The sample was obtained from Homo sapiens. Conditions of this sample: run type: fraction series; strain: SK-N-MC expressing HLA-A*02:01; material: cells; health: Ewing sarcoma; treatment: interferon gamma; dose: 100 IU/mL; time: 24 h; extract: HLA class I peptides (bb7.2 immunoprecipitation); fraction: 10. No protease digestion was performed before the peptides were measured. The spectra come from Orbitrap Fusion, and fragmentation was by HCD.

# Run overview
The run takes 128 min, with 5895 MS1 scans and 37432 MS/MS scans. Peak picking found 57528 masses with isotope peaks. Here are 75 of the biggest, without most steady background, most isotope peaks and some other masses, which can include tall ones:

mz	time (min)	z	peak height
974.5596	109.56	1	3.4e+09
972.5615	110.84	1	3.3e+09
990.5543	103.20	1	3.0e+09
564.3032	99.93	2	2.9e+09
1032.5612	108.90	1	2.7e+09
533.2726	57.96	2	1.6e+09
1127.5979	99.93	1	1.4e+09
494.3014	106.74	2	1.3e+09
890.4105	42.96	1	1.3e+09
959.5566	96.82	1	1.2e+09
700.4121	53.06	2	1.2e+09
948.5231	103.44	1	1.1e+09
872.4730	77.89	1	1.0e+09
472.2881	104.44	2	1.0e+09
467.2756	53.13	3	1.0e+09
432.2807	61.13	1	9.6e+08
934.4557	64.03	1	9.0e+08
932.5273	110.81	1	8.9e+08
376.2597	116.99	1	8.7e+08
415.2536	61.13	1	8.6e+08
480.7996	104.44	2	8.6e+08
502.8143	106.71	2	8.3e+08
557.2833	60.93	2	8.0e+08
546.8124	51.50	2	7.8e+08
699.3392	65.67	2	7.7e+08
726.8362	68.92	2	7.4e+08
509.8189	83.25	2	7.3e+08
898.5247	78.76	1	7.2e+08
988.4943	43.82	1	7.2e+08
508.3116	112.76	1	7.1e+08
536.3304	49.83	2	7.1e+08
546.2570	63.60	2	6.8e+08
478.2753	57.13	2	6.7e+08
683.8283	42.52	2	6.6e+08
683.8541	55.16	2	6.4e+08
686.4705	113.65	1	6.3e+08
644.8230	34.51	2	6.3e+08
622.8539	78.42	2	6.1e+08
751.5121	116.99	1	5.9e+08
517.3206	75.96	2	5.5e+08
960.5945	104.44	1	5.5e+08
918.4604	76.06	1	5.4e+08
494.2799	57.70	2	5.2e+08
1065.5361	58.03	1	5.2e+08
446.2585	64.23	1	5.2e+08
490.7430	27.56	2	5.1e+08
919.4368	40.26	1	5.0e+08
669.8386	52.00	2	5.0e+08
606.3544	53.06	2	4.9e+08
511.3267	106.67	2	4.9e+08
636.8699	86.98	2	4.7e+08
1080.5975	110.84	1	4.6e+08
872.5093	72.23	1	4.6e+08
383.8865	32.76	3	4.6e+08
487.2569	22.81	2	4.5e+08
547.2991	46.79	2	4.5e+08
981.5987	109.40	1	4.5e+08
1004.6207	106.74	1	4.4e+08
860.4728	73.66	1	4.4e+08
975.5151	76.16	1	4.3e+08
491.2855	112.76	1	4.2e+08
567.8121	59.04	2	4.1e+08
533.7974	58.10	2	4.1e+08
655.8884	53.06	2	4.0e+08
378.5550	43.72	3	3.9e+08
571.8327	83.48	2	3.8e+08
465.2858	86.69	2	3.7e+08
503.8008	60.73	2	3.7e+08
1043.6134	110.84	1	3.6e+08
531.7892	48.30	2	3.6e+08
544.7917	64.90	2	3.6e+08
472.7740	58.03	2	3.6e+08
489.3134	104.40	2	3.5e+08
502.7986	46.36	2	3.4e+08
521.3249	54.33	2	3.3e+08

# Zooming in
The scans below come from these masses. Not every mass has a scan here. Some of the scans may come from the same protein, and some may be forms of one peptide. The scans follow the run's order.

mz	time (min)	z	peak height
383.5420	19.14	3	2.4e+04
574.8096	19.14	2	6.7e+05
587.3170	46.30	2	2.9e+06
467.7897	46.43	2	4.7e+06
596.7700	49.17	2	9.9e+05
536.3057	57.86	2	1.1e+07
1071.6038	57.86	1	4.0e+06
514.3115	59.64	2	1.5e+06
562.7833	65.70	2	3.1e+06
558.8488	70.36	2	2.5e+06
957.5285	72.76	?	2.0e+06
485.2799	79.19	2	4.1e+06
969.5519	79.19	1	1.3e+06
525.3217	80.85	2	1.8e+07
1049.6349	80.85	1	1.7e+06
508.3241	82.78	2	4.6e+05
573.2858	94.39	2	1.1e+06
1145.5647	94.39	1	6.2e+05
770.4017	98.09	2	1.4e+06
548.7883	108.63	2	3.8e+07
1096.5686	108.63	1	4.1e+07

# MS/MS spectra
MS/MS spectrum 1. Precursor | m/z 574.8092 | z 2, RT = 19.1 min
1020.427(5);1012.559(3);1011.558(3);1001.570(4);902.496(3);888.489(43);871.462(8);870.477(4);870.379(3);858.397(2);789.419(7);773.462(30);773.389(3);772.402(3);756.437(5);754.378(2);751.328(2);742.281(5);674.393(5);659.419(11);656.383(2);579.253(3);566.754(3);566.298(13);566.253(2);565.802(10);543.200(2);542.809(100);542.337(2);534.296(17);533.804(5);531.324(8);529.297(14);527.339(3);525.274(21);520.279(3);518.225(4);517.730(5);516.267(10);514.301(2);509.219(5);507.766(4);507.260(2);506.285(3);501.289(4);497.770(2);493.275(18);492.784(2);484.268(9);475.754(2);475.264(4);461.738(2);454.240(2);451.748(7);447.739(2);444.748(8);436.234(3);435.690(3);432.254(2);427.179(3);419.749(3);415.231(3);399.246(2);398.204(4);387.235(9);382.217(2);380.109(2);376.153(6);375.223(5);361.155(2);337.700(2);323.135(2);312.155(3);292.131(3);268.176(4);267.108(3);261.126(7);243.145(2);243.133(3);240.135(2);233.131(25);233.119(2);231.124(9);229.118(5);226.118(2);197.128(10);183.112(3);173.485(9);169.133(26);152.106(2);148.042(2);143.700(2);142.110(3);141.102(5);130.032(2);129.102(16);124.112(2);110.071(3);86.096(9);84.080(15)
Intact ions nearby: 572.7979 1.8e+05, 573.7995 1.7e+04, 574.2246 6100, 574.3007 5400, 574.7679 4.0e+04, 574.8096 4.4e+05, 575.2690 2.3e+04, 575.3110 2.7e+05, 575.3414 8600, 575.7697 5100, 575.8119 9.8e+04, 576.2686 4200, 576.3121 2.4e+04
Assignments: 375.223 [y3] | 531.324 [y4] | 659.419 [y5] | 773.462 [y6] | 387.235 [y6^2] | 888.489 [y7] | 444.748 [y7^2] | 1001.570 [y8] | 501.289 [y8^2] | 261.126 [b2] | 376.153 [b3] | 451.748 [b7^2] | 516.267 [b8^2] | 229.118 [y2-18] | 514.301 [y4-17] | 756.437 [y6-17] | 870.477 [y7-18] | 871.462 [y7-17] | 436.234 [y7-17^2] | 197.128 [b2-64] | 312.155 [b3-64] | 507.260 [b8-18^2] | 233.131 [a2] | 542.809 [prec-64^2] | 565.802 [prec-18^2] | 566.298 [prec-17^2] | 399.246 [int. NKR] | 527.339 [int. NKRK] | 542.337 [int. KRKE] | 84.080 [immonium K-17] | 86.096 [immonium L/I]
Best match: M(+15.99)LDNKRKEV
How sure: 99%

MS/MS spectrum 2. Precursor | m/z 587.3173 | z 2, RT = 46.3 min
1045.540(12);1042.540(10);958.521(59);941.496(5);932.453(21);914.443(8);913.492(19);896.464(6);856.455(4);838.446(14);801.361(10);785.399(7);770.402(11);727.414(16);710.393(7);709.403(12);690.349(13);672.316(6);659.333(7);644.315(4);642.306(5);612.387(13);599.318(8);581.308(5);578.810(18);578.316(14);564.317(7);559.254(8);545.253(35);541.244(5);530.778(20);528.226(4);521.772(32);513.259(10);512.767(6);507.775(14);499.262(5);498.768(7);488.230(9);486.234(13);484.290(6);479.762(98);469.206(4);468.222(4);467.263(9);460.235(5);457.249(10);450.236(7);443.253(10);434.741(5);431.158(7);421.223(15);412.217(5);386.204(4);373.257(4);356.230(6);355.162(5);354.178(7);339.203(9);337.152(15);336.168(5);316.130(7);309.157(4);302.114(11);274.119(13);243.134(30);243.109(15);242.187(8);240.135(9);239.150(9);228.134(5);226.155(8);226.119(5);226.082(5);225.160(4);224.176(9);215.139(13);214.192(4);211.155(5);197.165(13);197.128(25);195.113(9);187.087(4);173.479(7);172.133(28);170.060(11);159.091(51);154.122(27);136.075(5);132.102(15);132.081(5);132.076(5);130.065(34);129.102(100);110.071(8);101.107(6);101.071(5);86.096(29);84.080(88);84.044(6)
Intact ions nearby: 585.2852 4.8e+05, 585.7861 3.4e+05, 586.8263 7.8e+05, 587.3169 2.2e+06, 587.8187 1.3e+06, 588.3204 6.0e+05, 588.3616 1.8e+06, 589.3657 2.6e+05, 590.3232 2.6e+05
Assignments: 132.102 [y1] | 690.349 [y5] | 932.453 [y7] | 1045.540 [y8] | 242.187 [b2] | 356.230 [b3] | 484.290 [b4] | 612.387 [b5] | 727.414 [b6] | 913.492 [b7] | 457.249 [b7^2] | 1042.540 [b8] | 521.772 [b8^2] | 243.134 [y2-18] | 914.443 [y7-18] | 224.176 [b2-18] | 225.160 [b2-17] | 339.203 [b3-17] | 467.263 [b4-17] | 709.403 [b6-18] | 710.393 [b6-17] | 896.464 [b7-17] | 512.767 [b8-18^2] | 513.259 [b8-17^2] | 101.107 [a1] | 214.192 [a2] | 578.316 [prec-18^2] | 578.810 [prec-17^2] | 431.158 [int. DWE] | 486.234 [int. NQKD] | 559.254 [int. KDWE] | 84.044 [immonium E-18] | 84.080 [immonium K-17] | 86.096 [immonium L/I] | 101.071 [immonium Q] | 159.091 [immonium W]
Best match: KLNQKDWEI
How sure: 99%

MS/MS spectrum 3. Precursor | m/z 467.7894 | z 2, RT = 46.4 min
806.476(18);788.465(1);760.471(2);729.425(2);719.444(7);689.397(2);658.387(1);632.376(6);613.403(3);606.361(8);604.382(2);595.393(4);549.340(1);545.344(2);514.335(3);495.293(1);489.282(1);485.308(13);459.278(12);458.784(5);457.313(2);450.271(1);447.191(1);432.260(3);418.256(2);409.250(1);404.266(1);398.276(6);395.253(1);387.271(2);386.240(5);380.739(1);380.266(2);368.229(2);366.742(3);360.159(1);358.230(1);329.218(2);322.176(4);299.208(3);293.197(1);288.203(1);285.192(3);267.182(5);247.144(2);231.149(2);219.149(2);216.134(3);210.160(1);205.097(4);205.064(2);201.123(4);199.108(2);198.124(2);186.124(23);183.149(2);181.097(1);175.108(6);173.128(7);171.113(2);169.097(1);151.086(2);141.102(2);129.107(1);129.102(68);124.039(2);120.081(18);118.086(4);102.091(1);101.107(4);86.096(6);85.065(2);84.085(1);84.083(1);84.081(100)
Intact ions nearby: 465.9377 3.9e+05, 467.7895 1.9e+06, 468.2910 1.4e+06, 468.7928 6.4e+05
Assignments: 118.086 [y1] | 175.108 [y2] | 322.176 [y3] | 549.340 [y5] | 606.361 [y6] | 719.444 [y7] | 806.476 [y8] | 216.134 [b2] | 329.218 [b3] | 386.240 [b4] | 514.335 [b5] | 613.403 [b6] | 760.471 [b7] | 380.739 [b7^2] | 409.250 [b8^2] | 788.465 [y8-18] | 198.124 [b2-18] | 199.108 [b2-17] | 368.229 [b4-18] | 595.393 [b6-18] | 101.107 [a1] | 458.784 [prec-18^2] | 459.278 [prec-17^2] | 285.192 [int. GKV] | 299.208 [int. LGK] | 398.276 [int. LGKV] | 432.260 [int. GKVF] | 84.081 [immonium K-17] | 86.096 [immonium L/I] | 120.081 [immonium F]
Best match: KSLGKVFGV
How sure: 99%

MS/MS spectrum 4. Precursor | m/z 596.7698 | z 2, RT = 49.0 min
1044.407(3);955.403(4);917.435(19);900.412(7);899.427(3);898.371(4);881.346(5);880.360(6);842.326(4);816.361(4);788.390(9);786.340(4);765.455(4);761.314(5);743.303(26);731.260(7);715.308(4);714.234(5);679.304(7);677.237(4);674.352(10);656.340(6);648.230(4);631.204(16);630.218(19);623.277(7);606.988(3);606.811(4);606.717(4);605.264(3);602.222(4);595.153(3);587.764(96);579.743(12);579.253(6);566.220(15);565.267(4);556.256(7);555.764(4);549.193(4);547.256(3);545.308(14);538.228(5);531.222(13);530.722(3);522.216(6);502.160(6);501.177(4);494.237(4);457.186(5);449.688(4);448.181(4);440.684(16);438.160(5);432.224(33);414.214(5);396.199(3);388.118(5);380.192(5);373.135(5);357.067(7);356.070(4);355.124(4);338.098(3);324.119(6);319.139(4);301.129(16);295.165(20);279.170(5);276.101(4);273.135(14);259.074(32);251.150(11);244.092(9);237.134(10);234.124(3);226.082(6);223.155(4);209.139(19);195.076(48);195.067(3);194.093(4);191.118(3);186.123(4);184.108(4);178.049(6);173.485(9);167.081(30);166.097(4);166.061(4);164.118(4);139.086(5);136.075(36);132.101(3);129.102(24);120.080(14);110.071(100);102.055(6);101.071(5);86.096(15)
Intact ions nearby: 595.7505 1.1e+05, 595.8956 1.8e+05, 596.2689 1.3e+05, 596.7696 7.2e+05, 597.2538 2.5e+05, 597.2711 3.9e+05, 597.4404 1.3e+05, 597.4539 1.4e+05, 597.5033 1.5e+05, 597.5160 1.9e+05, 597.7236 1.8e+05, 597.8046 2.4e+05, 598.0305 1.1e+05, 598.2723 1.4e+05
Assignments: 132.101 [y1] | 295.165 [y2] | 432.224 [y3] | 545.308 [y4] | 674.352 [y5] | 788.390 [y6] | 917.435 [y7] | 276.101 [b2] | 648.230 [b5] | 761.314 [b6] | 898.371 [b7] | 449.688 [b7^2] | 531.222 [b8^2] | 414.214 [y3-18] | 656.340 [y5-18] | 899.427 [y7-18] | 900.412 [y7-17] | 259.074 [b2-17] | 388.118 [b3-17] | 501.177 [b4-18] | 502.160 [b4-17] | 630.218 [b5-18] | 631.204 [b5-17] | 743.303 [b6-18] | 880.360 [b7-18] | 881.346 [b7-17] | 440.684 [b7-18^2] | 1044.407 [b8-17] | 522.216 [b8-18^2] | 101.071 [a1] | 587.764 [prec-18^2] | 223.155 [int. IH-28] | 226.082 [int. EN-18] | 244.092 [int. EN] | 251.150 [int. IH] | 273.135 [int. HY-28] | 301.129 [int. HY] | 355.124 [int. ENE-18] | 373.135 [int. ENE] | 380.192 [int. EIH] | 494.237 [int. NEIH] | 86.096 [immonium L/I] | 102.055 [immonium E] | 110.071 [immonium H] | 136.075 [immonium Y]
Best match: QM(+15.99)ENEIHYL
How sure: 99%

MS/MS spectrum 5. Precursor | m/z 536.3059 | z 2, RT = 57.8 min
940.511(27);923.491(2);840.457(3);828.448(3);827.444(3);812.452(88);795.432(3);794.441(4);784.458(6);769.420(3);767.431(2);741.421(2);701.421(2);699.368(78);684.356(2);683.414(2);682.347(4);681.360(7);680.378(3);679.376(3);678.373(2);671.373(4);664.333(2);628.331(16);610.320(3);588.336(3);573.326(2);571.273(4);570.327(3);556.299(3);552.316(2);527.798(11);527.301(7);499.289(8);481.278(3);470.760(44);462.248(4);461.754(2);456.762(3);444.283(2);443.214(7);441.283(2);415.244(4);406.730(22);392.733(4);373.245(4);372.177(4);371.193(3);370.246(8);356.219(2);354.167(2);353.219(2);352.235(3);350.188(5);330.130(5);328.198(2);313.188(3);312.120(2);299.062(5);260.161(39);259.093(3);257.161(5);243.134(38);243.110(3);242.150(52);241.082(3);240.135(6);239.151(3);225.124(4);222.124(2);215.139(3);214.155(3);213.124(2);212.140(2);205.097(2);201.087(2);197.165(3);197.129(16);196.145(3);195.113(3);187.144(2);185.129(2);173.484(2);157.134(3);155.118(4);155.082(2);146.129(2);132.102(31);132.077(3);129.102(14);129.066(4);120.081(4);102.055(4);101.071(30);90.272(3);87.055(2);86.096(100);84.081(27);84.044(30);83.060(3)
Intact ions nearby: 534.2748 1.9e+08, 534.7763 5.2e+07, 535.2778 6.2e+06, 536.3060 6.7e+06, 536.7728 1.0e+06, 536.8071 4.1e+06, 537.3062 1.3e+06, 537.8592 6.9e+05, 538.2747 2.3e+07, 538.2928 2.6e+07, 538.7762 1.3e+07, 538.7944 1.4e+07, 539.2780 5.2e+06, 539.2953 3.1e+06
Assignments: 132.102 [y1] | 260.161 [y2] | 373.245 [y3] | 444.283 [y4] | 573.326 [y5] | 257.161 [b2] | 370.246 [b3] | 499.289 [b4] | 628.331 [b5] | 699.368 [b6] | 350.188 [b6^2] | 812.452 [b7] | 406.730 [b7^2] | 940.511 [b8] | 470.760 [b8^2] | 242.150 [y2-18] | 243.134 [y2-17] | 356.219 [y3-17] | 556.299 [y5-17] | 684.356 [y6-18] | 239.151 [b2-18] | 240.135 [b2-17] | 352.235 [b3-18] | 353.219 [b3-17] | 481.278 [b4-18] | 610.320 [b5-18] | 681.360 [b6-18] | 682.347 [b6-17] | 794.441 [b7-18] | 795.432 [b7-17] | 923.491 [b8-17] | 461.754 [b8-18^2] | 462.248 [b8-17^2] | 671.373 [a6] | 784.458 [a7] | 527.301 [prec-18^2] | 527.798 [prec-17^2] | 157.134 [int. AI-28] | 185.129 [int. AI] | 201.087 [int. EA] | 241.082 [int. EE-18] | 259.093 [int. EE] | 312.120 [int. EEA-18] | 313.188 [int. AIQ] | 330.130 [int. EEA] | 354.167 [int. LEE-18] | 371.193 [int. QLE] | 372.177 [int. LEE] | 443.214 [int. LEEA] | 84.044 [immonium E-18] | 84.081 [immonium K-17] | 86.096 [immonium L/I] | 101.071 [immonium Q] | 102.055 [immonium E]
Best match: KQLEEAIQL
How sure: 99%

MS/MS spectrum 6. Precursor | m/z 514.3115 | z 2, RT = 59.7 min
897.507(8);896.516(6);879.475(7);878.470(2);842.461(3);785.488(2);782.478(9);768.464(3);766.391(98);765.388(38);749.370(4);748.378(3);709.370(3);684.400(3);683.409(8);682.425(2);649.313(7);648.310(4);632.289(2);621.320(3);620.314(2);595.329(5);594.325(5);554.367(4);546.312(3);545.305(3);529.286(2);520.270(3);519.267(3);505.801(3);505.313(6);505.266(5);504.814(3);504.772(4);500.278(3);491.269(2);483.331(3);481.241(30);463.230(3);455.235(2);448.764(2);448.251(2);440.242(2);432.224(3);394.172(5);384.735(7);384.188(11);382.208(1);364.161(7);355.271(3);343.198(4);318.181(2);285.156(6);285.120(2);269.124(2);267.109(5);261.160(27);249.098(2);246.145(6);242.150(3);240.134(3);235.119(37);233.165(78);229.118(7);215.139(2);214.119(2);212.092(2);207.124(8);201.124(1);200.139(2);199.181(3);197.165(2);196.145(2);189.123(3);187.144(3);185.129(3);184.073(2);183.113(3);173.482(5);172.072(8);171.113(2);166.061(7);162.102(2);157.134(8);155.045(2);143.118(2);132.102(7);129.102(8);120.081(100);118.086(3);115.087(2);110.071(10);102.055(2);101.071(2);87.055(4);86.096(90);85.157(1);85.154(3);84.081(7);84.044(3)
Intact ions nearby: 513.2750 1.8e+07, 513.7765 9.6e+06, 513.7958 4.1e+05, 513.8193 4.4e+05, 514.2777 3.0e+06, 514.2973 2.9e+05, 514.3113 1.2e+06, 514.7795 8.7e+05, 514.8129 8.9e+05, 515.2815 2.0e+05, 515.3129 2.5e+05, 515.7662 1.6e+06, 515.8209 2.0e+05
Assignments: 132.102 [y1] | 246.145 [y2] | 355.271 [b3] | 483.331 [b4] | 554.367 [b5] | 683.409 [b6] | 782.478 [b7] | 896.516 [b8] | 448.764 [b8^2] | 229.118 [y2-17] | 233.165 [b4-18^2] | 505.801 [prec-17^2] | 84.044 [immonium E-18] | 84.081 [immonium K-17] | 86.096 [immonium L/I] | 87.055 [immonium N] | 101.071 [immonium Q] | 102.055 [immonium E]
Best match: KILQAEVNL
How sure: 95%
Likely also present: FIGNLPHEV, charge 2, m/z 513.27; its peaks: 118.086 [y1] | 261.160 [b2] | 318.181 [b3] | 384.188 [y3] | 432.224 [b4] | 481.241 [y4] | 545.305 [b5] | 594.325 [y5] | 765.388 [y7] | 878.470 [y8]

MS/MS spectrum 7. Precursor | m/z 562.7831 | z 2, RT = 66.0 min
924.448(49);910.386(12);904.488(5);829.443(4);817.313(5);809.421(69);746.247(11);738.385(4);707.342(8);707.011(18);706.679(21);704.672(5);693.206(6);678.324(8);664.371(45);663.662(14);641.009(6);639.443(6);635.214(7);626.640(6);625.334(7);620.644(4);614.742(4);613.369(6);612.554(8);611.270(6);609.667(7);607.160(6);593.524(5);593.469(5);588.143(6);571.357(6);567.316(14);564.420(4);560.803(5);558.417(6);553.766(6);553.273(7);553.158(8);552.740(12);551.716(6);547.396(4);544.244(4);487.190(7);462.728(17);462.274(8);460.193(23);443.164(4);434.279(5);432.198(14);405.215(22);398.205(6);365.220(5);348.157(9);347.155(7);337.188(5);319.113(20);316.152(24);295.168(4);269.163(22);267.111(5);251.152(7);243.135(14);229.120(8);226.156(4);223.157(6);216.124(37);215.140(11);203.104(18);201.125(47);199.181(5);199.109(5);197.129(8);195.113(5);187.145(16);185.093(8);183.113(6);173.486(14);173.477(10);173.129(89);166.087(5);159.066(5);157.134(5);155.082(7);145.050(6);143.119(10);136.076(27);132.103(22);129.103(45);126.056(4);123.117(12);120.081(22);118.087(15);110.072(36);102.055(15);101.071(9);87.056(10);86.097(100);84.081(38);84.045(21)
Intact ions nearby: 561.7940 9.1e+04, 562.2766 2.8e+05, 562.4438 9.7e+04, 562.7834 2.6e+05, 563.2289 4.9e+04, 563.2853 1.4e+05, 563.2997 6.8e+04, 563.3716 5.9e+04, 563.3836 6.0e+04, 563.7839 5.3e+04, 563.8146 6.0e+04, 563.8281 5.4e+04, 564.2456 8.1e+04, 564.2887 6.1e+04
Assignments: 132.103 [y1] | 269.163 [y2] | 398.205 [y3] | 625.334 [y5] | 809.421 [y7] | 405.215 [y7^2] | 924.448 [y8] | 462.728 [y8^2] | 201.125 [b2] | 316.152 [b3] | 251.152 [y2-18] | 183.113 [b2-18] | 173.129 [a2] | 678.324 [int. PSNLEH] | 84.045 [immonium E-18] | 86.097 [immonium L/I] | 87.056 [immonium N] | 102.055 [immonium E] | 110.072 [immonium H]
Best match: SLDPSNLEHL
How sure: 99%

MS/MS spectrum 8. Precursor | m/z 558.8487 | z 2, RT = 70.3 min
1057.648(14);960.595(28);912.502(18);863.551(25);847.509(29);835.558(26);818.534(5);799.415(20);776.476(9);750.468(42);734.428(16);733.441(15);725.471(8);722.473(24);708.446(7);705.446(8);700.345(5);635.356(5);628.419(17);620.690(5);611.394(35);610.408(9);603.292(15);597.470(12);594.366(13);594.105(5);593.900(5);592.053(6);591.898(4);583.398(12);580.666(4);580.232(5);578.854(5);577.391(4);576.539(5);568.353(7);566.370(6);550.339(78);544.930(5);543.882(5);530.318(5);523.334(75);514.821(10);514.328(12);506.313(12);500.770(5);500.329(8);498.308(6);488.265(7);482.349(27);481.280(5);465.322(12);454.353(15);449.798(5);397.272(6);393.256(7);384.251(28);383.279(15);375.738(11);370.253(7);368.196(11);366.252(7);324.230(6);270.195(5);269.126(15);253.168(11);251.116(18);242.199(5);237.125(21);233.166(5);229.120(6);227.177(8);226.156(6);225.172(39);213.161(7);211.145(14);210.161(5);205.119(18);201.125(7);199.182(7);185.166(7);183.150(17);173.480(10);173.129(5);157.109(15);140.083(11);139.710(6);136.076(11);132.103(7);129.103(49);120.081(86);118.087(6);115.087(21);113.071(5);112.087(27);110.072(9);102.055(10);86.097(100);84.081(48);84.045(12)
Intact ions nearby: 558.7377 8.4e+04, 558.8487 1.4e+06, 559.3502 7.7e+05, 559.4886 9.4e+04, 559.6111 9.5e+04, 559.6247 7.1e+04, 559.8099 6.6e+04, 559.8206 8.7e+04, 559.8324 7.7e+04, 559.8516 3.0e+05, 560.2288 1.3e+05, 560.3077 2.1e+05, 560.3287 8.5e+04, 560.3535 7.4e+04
Assignments: 237.125 [y2] | 506.313 [y4] | 635.356 [y5] | 734.428 [y6] | 847.509 [y7] | 960.595 [y8] | 270.195 [b2] | 383.279 [b3] | 482.349 [b4] | 611.394 [b5] | 384.251 [b6^2] | 514.328 [b8^2] | 253.168 [b2-17] | 366.252 [b3-17] | 465.322 [b4-17] | 233.166 [b4-17^2] | 594.366 [b5-17] | 750.468 [b6-17] | 375.738 [b6-17^2] | 863.551 [b7-17] | 242.199 [a2] | 454.353 [a4] | 583.398 [a5] | 550.339 [prec-17^2] | 185.166 [int. LV-28] | 199.182 [int. LL-28] | 201.125 [int. VE-28] | 213.161 [int. LV] | 227.177 [int. LL] | 229.120 [int. VE] | 498.308 [int. LVER] | 84.045 [immonium E-18] | 86.097 [immonium L/I] | 102.055 [immonium E] | 112.087 [immonium R-17] | 120.081 [immonium F]
Best match: RLLVERIFA
How sure: 99%

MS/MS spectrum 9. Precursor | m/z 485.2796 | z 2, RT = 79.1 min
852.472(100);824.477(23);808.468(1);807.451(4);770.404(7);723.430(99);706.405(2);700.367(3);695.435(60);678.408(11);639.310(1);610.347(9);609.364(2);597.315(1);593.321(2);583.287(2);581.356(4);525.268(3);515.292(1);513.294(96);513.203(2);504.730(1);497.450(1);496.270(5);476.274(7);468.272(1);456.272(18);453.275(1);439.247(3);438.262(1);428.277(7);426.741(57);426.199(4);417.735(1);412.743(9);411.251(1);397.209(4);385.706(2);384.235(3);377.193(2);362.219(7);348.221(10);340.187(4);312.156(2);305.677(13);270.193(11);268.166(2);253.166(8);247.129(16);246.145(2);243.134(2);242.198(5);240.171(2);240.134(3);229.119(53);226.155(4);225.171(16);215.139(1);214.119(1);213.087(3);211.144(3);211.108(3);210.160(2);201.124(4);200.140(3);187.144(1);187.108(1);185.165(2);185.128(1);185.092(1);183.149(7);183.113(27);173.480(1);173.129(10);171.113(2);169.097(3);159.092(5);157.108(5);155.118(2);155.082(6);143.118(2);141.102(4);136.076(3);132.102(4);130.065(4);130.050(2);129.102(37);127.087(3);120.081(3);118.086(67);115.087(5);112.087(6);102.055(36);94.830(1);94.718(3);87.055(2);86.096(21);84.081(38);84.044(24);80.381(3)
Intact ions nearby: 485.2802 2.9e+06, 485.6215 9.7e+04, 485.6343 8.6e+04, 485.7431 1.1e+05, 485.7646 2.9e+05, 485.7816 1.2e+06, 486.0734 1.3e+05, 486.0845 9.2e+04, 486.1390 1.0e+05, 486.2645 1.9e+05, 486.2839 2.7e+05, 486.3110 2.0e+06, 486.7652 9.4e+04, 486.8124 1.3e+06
Assignments: 118.086 [y1] | 247.129 [y2] | 700.367 [y6] | 270.193 [b2] | 456.272 [b3] | 513.294 [b4] | 610.347 [b5] | 305.677 [b5^2] | 723.430 [b6] | 362.219 [b6^2] | 852.472 [b7] | 426.741 [b7^2] | 229.119 [y2-18] | 253.166 [b2-17] | 438.262 [b3-18] | 439.247 [b3-17] | 496.270 [b4-17] | 593.321 [b5-17] | 706.405 [b6-17] | 417.735 [b7-18^2] | 242.198 [a2] | 428.277 [a3] | 695.435 [a6] | 824.477 [a7] | 476.274 [prec-18^2] | 127.087 [int. GP-28] | 155.082 [int. GP] | 183.149 [int. PL-28] | 211.144 [int. PL] | 215.139 [int. LE-28] | 243.134 [int. LE] | 268.166 [int. GPL] | 340.187 [int. PLE] | 397.209 [int. GPLE] | 84.044 [immonium E-18] | 86.096 [immonium L/I] | 102.055 [immonium E] | 112.087 [immonium R-17] | 159.092 [immonium W]
Best match: RLWGPLEV
How sure: 99%

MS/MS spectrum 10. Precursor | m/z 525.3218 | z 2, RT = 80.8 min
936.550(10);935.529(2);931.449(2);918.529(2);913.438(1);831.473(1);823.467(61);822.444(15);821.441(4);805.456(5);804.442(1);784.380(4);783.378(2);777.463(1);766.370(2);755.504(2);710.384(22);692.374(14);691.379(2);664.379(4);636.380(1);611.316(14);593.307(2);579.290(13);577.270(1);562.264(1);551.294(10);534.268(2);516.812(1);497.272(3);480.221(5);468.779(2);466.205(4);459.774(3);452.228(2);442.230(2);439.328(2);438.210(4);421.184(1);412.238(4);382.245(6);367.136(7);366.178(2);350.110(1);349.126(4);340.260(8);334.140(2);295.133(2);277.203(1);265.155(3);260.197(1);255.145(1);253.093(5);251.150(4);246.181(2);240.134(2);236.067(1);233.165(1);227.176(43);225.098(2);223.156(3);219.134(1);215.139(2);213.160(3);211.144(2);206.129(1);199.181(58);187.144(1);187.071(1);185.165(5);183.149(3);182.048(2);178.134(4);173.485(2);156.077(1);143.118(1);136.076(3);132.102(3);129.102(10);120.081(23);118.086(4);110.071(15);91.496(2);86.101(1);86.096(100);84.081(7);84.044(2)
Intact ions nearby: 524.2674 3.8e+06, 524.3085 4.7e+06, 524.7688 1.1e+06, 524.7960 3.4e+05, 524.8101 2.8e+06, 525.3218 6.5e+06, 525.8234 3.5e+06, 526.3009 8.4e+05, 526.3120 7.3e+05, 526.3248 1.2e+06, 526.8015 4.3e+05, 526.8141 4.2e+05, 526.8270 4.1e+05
Assignments: 132.102 [y1] | 382.245 [y3] | 497.272 [y4] | 611.316 [y5] | 710.384 [y6] | 823.467 [y7] | 412.238 [y7^2] | 936.550 [y8] | 468.779 [y8^2] | 227.176 [b2] | 340.260 [b3] | 439.328 [b4] | 805.456 [b7] | 459.774 [b8^2] | 240.134 [y4-18^2] | 593.307 [y5-18] | 692.374 [y6-18] | 199.181 [a2] | 777.463 [a7] | 516.812 [prec-17^2] | 185.165 [int. LV-28] | 213.160 [int. LV] | 223.156 [int. HL-28] | 225.098 [int. DH-28] | 251.150 [int. HL] | 253.093 [int. DH] | 366.178 [int. DHL] | 367.136 [int. NDH] | 442.230 [int. LVND] | 466.205 [int. VNDH] | 480.221 [int. NDHL] | 86.096 [immonium L/I] | 110.071 [immonium H]
Best match: ILLVNDHLL
How sure: 99%

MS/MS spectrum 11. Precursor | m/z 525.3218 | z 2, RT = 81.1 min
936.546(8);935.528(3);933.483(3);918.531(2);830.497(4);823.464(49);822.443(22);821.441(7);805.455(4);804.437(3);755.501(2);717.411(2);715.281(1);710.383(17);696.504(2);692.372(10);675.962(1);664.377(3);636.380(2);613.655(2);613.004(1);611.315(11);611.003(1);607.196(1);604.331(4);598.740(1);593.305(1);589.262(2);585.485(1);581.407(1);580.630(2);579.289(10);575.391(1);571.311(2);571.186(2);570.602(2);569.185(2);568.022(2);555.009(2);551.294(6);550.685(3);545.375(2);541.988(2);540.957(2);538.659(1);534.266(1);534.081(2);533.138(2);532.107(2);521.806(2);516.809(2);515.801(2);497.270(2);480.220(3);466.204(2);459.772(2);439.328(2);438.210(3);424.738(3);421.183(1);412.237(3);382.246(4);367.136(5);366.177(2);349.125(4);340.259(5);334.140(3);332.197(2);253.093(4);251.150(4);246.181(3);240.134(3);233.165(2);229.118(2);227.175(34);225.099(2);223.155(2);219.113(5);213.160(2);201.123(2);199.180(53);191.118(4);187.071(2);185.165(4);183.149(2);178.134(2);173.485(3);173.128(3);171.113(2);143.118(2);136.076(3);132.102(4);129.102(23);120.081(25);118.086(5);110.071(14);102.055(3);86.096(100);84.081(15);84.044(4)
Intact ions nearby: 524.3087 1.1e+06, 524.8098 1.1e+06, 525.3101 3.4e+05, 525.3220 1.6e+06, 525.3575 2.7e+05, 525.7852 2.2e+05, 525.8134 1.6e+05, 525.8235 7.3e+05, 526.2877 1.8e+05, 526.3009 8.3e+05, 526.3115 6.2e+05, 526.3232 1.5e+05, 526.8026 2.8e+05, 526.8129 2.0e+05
The same precursor as scan 10 and at about the same time. Recurring here: scan 10's y1, y3, y4, y5, y6, y7, y7^2 and y8.
Assignments: 132.102 [y1] | 382.246 [y3] | 497.270 [y4] | 611.315 [y5] | 710.383 [y6] | 823.464 [y7] | 412.237 [y7^2] | 936.546 [y8] | 227.175 [b2] | 340.259 [b3] | 439.328 [b4] | 805.455 [b7] | 918.531 [b8] | 459.772 [b8^2] | 240.134 [y4-18^2] | 593.305 [y5-18] | 692.372 [y6-18] | 199.180 [a2] | 516.809 [prec-17^2] | 185.165 [int. LV-28] | 213.160 [int. LV] | 223.155 [int. HL-28] | 225.099 [int. DH-28] | 251.150 [int. HL] | 253.093 [int. DH] | 366.177 [int. DHL] | 367.136 [int. NDH] | 466.204 [int. VNDH] | 480.220 [int. NDHL] | 86.096 [immonium L/I] | 110.071 [immonium H]
Best match: ILLVNDHLL
How sure: 99%

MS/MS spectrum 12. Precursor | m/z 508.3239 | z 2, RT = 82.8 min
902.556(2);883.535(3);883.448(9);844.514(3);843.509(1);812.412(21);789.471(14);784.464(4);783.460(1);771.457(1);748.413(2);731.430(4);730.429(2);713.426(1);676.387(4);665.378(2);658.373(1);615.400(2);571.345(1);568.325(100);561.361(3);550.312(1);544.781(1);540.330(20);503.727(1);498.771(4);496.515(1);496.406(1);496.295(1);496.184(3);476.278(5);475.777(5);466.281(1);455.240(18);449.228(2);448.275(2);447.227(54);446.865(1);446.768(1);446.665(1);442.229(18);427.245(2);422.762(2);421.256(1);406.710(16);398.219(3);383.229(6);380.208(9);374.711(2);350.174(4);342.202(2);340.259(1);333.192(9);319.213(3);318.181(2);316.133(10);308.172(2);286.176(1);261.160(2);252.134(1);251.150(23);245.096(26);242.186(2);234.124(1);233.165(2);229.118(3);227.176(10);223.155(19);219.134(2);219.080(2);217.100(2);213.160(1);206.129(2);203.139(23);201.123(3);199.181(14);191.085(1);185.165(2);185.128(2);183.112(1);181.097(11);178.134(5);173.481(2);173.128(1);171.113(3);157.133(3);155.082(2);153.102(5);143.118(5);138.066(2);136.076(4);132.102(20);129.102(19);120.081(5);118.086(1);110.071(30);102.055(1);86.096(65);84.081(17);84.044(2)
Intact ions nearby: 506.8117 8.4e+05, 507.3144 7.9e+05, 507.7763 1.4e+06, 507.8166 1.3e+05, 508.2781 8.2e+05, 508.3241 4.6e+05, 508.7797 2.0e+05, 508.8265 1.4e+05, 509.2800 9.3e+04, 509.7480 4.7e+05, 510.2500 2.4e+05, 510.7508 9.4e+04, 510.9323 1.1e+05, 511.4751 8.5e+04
Assignments: 132.102 [y1] | 219.134 [y2] | 448.275 [y4] | 561.361 [y5] | 676.387 [y6] | 789.471 [y7] | 902.556 [y8] | 227.176 [b2] | 340.259 [b3] | 201.123 [y2-18] | 658.373 [y6-18] | 771.457 [y7-18] | 199.181 [a2] | 84.081 [immonium K-17] | 86.096 [immonium L/I]
Best match: LLLDLKTSL
How sure: 98%

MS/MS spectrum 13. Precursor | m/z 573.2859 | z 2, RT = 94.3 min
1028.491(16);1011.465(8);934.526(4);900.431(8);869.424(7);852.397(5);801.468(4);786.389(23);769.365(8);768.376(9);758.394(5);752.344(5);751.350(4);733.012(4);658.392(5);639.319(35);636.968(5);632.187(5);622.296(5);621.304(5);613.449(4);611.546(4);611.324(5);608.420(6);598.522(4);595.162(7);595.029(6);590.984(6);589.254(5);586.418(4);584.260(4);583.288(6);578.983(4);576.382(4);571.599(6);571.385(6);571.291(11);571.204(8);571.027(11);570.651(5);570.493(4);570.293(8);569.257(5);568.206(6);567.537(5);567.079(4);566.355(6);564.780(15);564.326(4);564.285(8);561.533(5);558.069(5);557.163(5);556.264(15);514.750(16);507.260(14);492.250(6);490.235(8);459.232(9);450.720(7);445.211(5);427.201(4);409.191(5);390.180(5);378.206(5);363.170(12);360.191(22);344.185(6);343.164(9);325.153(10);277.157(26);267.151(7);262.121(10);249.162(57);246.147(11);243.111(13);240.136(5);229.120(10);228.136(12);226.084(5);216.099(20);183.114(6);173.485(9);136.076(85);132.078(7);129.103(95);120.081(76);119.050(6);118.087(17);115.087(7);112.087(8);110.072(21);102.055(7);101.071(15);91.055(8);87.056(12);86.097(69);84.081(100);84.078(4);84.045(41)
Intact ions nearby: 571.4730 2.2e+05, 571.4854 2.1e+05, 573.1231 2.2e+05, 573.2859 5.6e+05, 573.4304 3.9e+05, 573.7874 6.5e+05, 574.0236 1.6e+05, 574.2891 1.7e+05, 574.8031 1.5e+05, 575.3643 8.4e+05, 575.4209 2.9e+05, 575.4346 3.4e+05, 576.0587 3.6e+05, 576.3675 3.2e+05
Assignments: 118.087 [y1] | 246.147 [y2] | 360.191 [y3] | 507.260 [y4] | 768.376 [y6] | 869.424 [y7] | 277.157 [b2] | 378.206 [b3] | 492.250 [b4] | 639.319 [b5] | 786.389 [b6] | 900.431 [b7] | 1028.491 [b8] | 228.136 [y2-18] | 229.120 [y2-17] | 343.164 [y3-17] | 490.235 [y4-17] | 751.350 [y6-17] | 852.397 [y7-17] | 621.304 [b5-18] | 622.296 [b5-17] | 769.365 [b6-17] | 1011.465 [b8-17] | 249.162 [a2] | 611.324 [a5] | 758.394 [a6] | 564.285 [prec-18^2] | 564.780 [prec-17^2] | 216.099 [int. TN] | 243.111 [int. NQ] | 262.121 [int. NF] | 363.170 [int. TNF] | 390.180 [int. FNQ] | 409.191 [int. NFF] | 84.045 [immonium Q-17] | 86.097 [immonium L/I] | 87.056 [immonium N] | 101.071 [immonium Q] | 120.081 [immonium F] | 136.076 [immonium Y]
Best match: YITNFFNQV
How sure: 99%

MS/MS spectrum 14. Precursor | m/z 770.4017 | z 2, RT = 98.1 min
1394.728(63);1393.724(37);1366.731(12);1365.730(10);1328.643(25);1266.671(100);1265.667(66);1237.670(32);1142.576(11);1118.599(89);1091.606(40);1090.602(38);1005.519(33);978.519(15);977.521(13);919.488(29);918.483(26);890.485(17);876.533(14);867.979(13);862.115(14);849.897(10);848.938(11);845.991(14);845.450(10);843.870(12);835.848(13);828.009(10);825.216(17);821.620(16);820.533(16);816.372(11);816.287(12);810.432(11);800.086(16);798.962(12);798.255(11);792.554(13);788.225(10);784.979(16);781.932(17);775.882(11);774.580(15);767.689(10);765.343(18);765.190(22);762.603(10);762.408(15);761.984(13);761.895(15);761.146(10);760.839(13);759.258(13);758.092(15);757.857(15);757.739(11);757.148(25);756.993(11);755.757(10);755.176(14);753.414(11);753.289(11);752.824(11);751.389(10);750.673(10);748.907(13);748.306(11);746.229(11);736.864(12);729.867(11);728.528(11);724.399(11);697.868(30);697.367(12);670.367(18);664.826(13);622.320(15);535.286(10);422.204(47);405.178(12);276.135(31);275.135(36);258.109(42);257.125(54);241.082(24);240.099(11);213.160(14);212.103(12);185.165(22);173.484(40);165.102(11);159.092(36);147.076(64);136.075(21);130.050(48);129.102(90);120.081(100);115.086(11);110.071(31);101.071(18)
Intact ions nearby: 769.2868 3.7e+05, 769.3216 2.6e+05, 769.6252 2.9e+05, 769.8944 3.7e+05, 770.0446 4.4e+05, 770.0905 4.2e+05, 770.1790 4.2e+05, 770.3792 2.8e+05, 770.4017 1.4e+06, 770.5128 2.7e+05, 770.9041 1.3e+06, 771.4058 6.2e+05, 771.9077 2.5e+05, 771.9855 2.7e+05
Assignments: 147.076 [y1] | 275.135 [y2] | 422.204 [y3] | 535.286 [y4] | 622.320 [y5] | 213.160 [b2] | 670.367 [b5] | 918.483 [b7] | 1005.519 [b8] | 1118.599 [b9] | 1265.667 [b10] | 1393.724 [b11] | 697.367 [b11^2] | 130.050 [y1-17] | 257.125 [y2-18] | 258.109 [y2-17] | 405.178 [y3-17] | 185.165 [a2] | 890.485 [a7] | 977.521 [a8] | 1090.602 [a9] | 1237.670 [a10] | 1365.730 [a11] | 761.895 [prec-17^2] | 101.071 [immonium Q] | 120.081 [immonium F] | 159.092 [immonium W] | 919.488 [b7+i] | 978.519 [a8+i] | 1091.606 [a9+i] | 1266.671 [b10+i] | 1366.731 [a11+i]
Best match: VLWDRTFSLFQQ
How sure: 99%

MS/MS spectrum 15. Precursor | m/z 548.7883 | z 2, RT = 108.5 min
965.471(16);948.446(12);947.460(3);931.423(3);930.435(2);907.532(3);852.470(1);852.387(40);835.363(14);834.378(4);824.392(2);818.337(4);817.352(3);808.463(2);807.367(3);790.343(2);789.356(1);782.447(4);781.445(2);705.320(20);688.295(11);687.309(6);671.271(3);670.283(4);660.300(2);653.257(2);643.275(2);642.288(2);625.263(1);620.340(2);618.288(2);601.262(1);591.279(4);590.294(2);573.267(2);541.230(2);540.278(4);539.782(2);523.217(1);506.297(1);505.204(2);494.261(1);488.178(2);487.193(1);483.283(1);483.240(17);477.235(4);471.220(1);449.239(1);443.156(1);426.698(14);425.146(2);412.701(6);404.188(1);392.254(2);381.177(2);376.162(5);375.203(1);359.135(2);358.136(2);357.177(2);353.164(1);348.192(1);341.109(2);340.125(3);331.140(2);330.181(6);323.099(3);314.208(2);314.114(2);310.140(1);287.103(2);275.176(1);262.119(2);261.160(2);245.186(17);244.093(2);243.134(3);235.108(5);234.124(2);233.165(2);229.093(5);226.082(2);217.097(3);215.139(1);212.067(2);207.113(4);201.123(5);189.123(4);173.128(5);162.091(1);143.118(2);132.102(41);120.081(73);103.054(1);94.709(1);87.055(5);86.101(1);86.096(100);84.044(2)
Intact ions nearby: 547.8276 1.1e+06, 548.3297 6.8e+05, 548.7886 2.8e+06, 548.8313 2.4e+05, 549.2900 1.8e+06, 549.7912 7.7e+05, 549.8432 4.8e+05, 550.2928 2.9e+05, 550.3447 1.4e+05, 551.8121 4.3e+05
Assignments: 132.102 [y1] | 245.186 [y2] | 392.254 [y3] | 506.297 [y4] | 620.340 [y5] | 235.108 [b2] | 348.192 [b3] | 477.235 [b4] | 591.279 [b5] | 705.320 [b6] | 852.387 [b7] | 965.471 [b8] | 217.097 [b2-18] | 330.181 [b3-18] | 573.267 [b5-18] | 687.309 [b6-18] | 688.295 [b6-17] | 834.378 [b7-18] | 835.363 [b7-17] | 947.460 [b8-18] | 948.446 [b8-17] | 207.113 [a2] | 449.239 [a4] | 824.392 [a7] | 539.782 [prec-18^2] | 540.278 [prec-17^2] | 173.128 [int. SL-28] | 201.123 [int. SL] | 215.139 [int. LE-28] | 226.082 [int. EN-18] | 229.093 [int. NN] | 233.165 [int. FL-28] | 234.124 [int. NF-28] | 243.134 [int. LE] | 244.093 [int. EN] | 261.160 [int. FL] | 262.119 [int. NF] | 340.125 [int. ENN-18] | 357.177 [int. LEN] | 358.136 [int. ENN] | 375.203 [int. NFL] | 376.162 [int. NNF] | 471.220 [int. LENN] | 505.204 [int. ENNF] | 84.044 [immonium E-18] | 86.096 [immonium L/I] | 87.055 [immonium N] | 120.081 [immonium F]
Best match: FSLENNFLL
How sure: 99%

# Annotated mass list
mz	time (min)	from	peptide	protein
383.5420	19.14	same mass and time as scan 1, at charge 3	M(+15.99)LDNKRKEV	STAT1
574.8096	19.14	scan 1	M(+15.99)LDNKRKEV	STAT1
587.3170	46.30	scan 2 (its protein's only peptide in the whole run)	KLNQKDWEI	BBS4 (rests on one peptide)
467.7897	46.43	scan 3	KSLGKVFGV	BLM
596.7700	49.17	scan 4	QM(+15.99)ENEIHYL	CNTRL
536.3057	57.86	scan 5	KQLEEAIQL	CNTRL
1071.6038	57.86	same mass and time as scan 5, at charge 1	KQLEEAIQL	CNTRL
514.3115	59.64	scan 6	KILQAEVNL	ACTR5
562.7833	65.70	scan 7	SLDPSNLEHL	PDS5B
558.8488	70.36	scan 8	RLLVERIFA	PDS5B
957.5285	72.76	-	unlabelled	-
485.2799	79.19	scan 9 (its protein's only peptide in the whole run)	RLWGPLEV	QSOX1 (rests on one peptide)
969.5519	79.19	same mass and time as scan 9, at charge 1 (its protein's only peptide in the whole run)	RLWGPLEV	QSOX1 (rests on one peptide)
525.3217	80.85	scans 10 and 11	ILLVNDHLL	PDS5B
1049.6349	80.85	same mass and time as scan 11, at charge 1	ILLVNDHLL	PDS5B
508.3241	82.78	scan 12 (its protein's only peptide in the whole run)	LLLDLKTSL	ZNF106 (rests on one peptide)
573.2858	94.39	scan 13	YITNFFNQV	PDS5B
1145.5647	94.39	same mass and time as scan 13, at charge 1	YITNFFNQV	PDS5B
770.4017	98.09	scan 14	VLWDRTFSLFQQ	STAT1
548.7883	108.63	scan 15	FSLENNFLL	STAT1
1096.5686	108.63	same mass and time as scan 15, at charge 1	FSLENNFLL	STAT1

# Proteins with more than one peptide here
- Scans 1, 14 and 15: 3 peptides of Signal transducer and activator of transcription 1-alpha/beta (STAT1, P42224). These scans cover residues 71-79, 205-213 and 300-311 of its 750 residues.
- Scans 4 and 5: 2 peptides of Centriolin (CNTRL, Q7Z7A1). These scans cover residues 475-483 and 911-919 of its 2325 residues.
- Scans 7, 8, 10, 11 and 13: 4 peptides of Sister chromatid cohesion protein PDS5 homolog B (PDS5B, Q9NTI5). These scans cover residues 232-240, 382-390, 452-460 and 754-763 of its 1447 residues.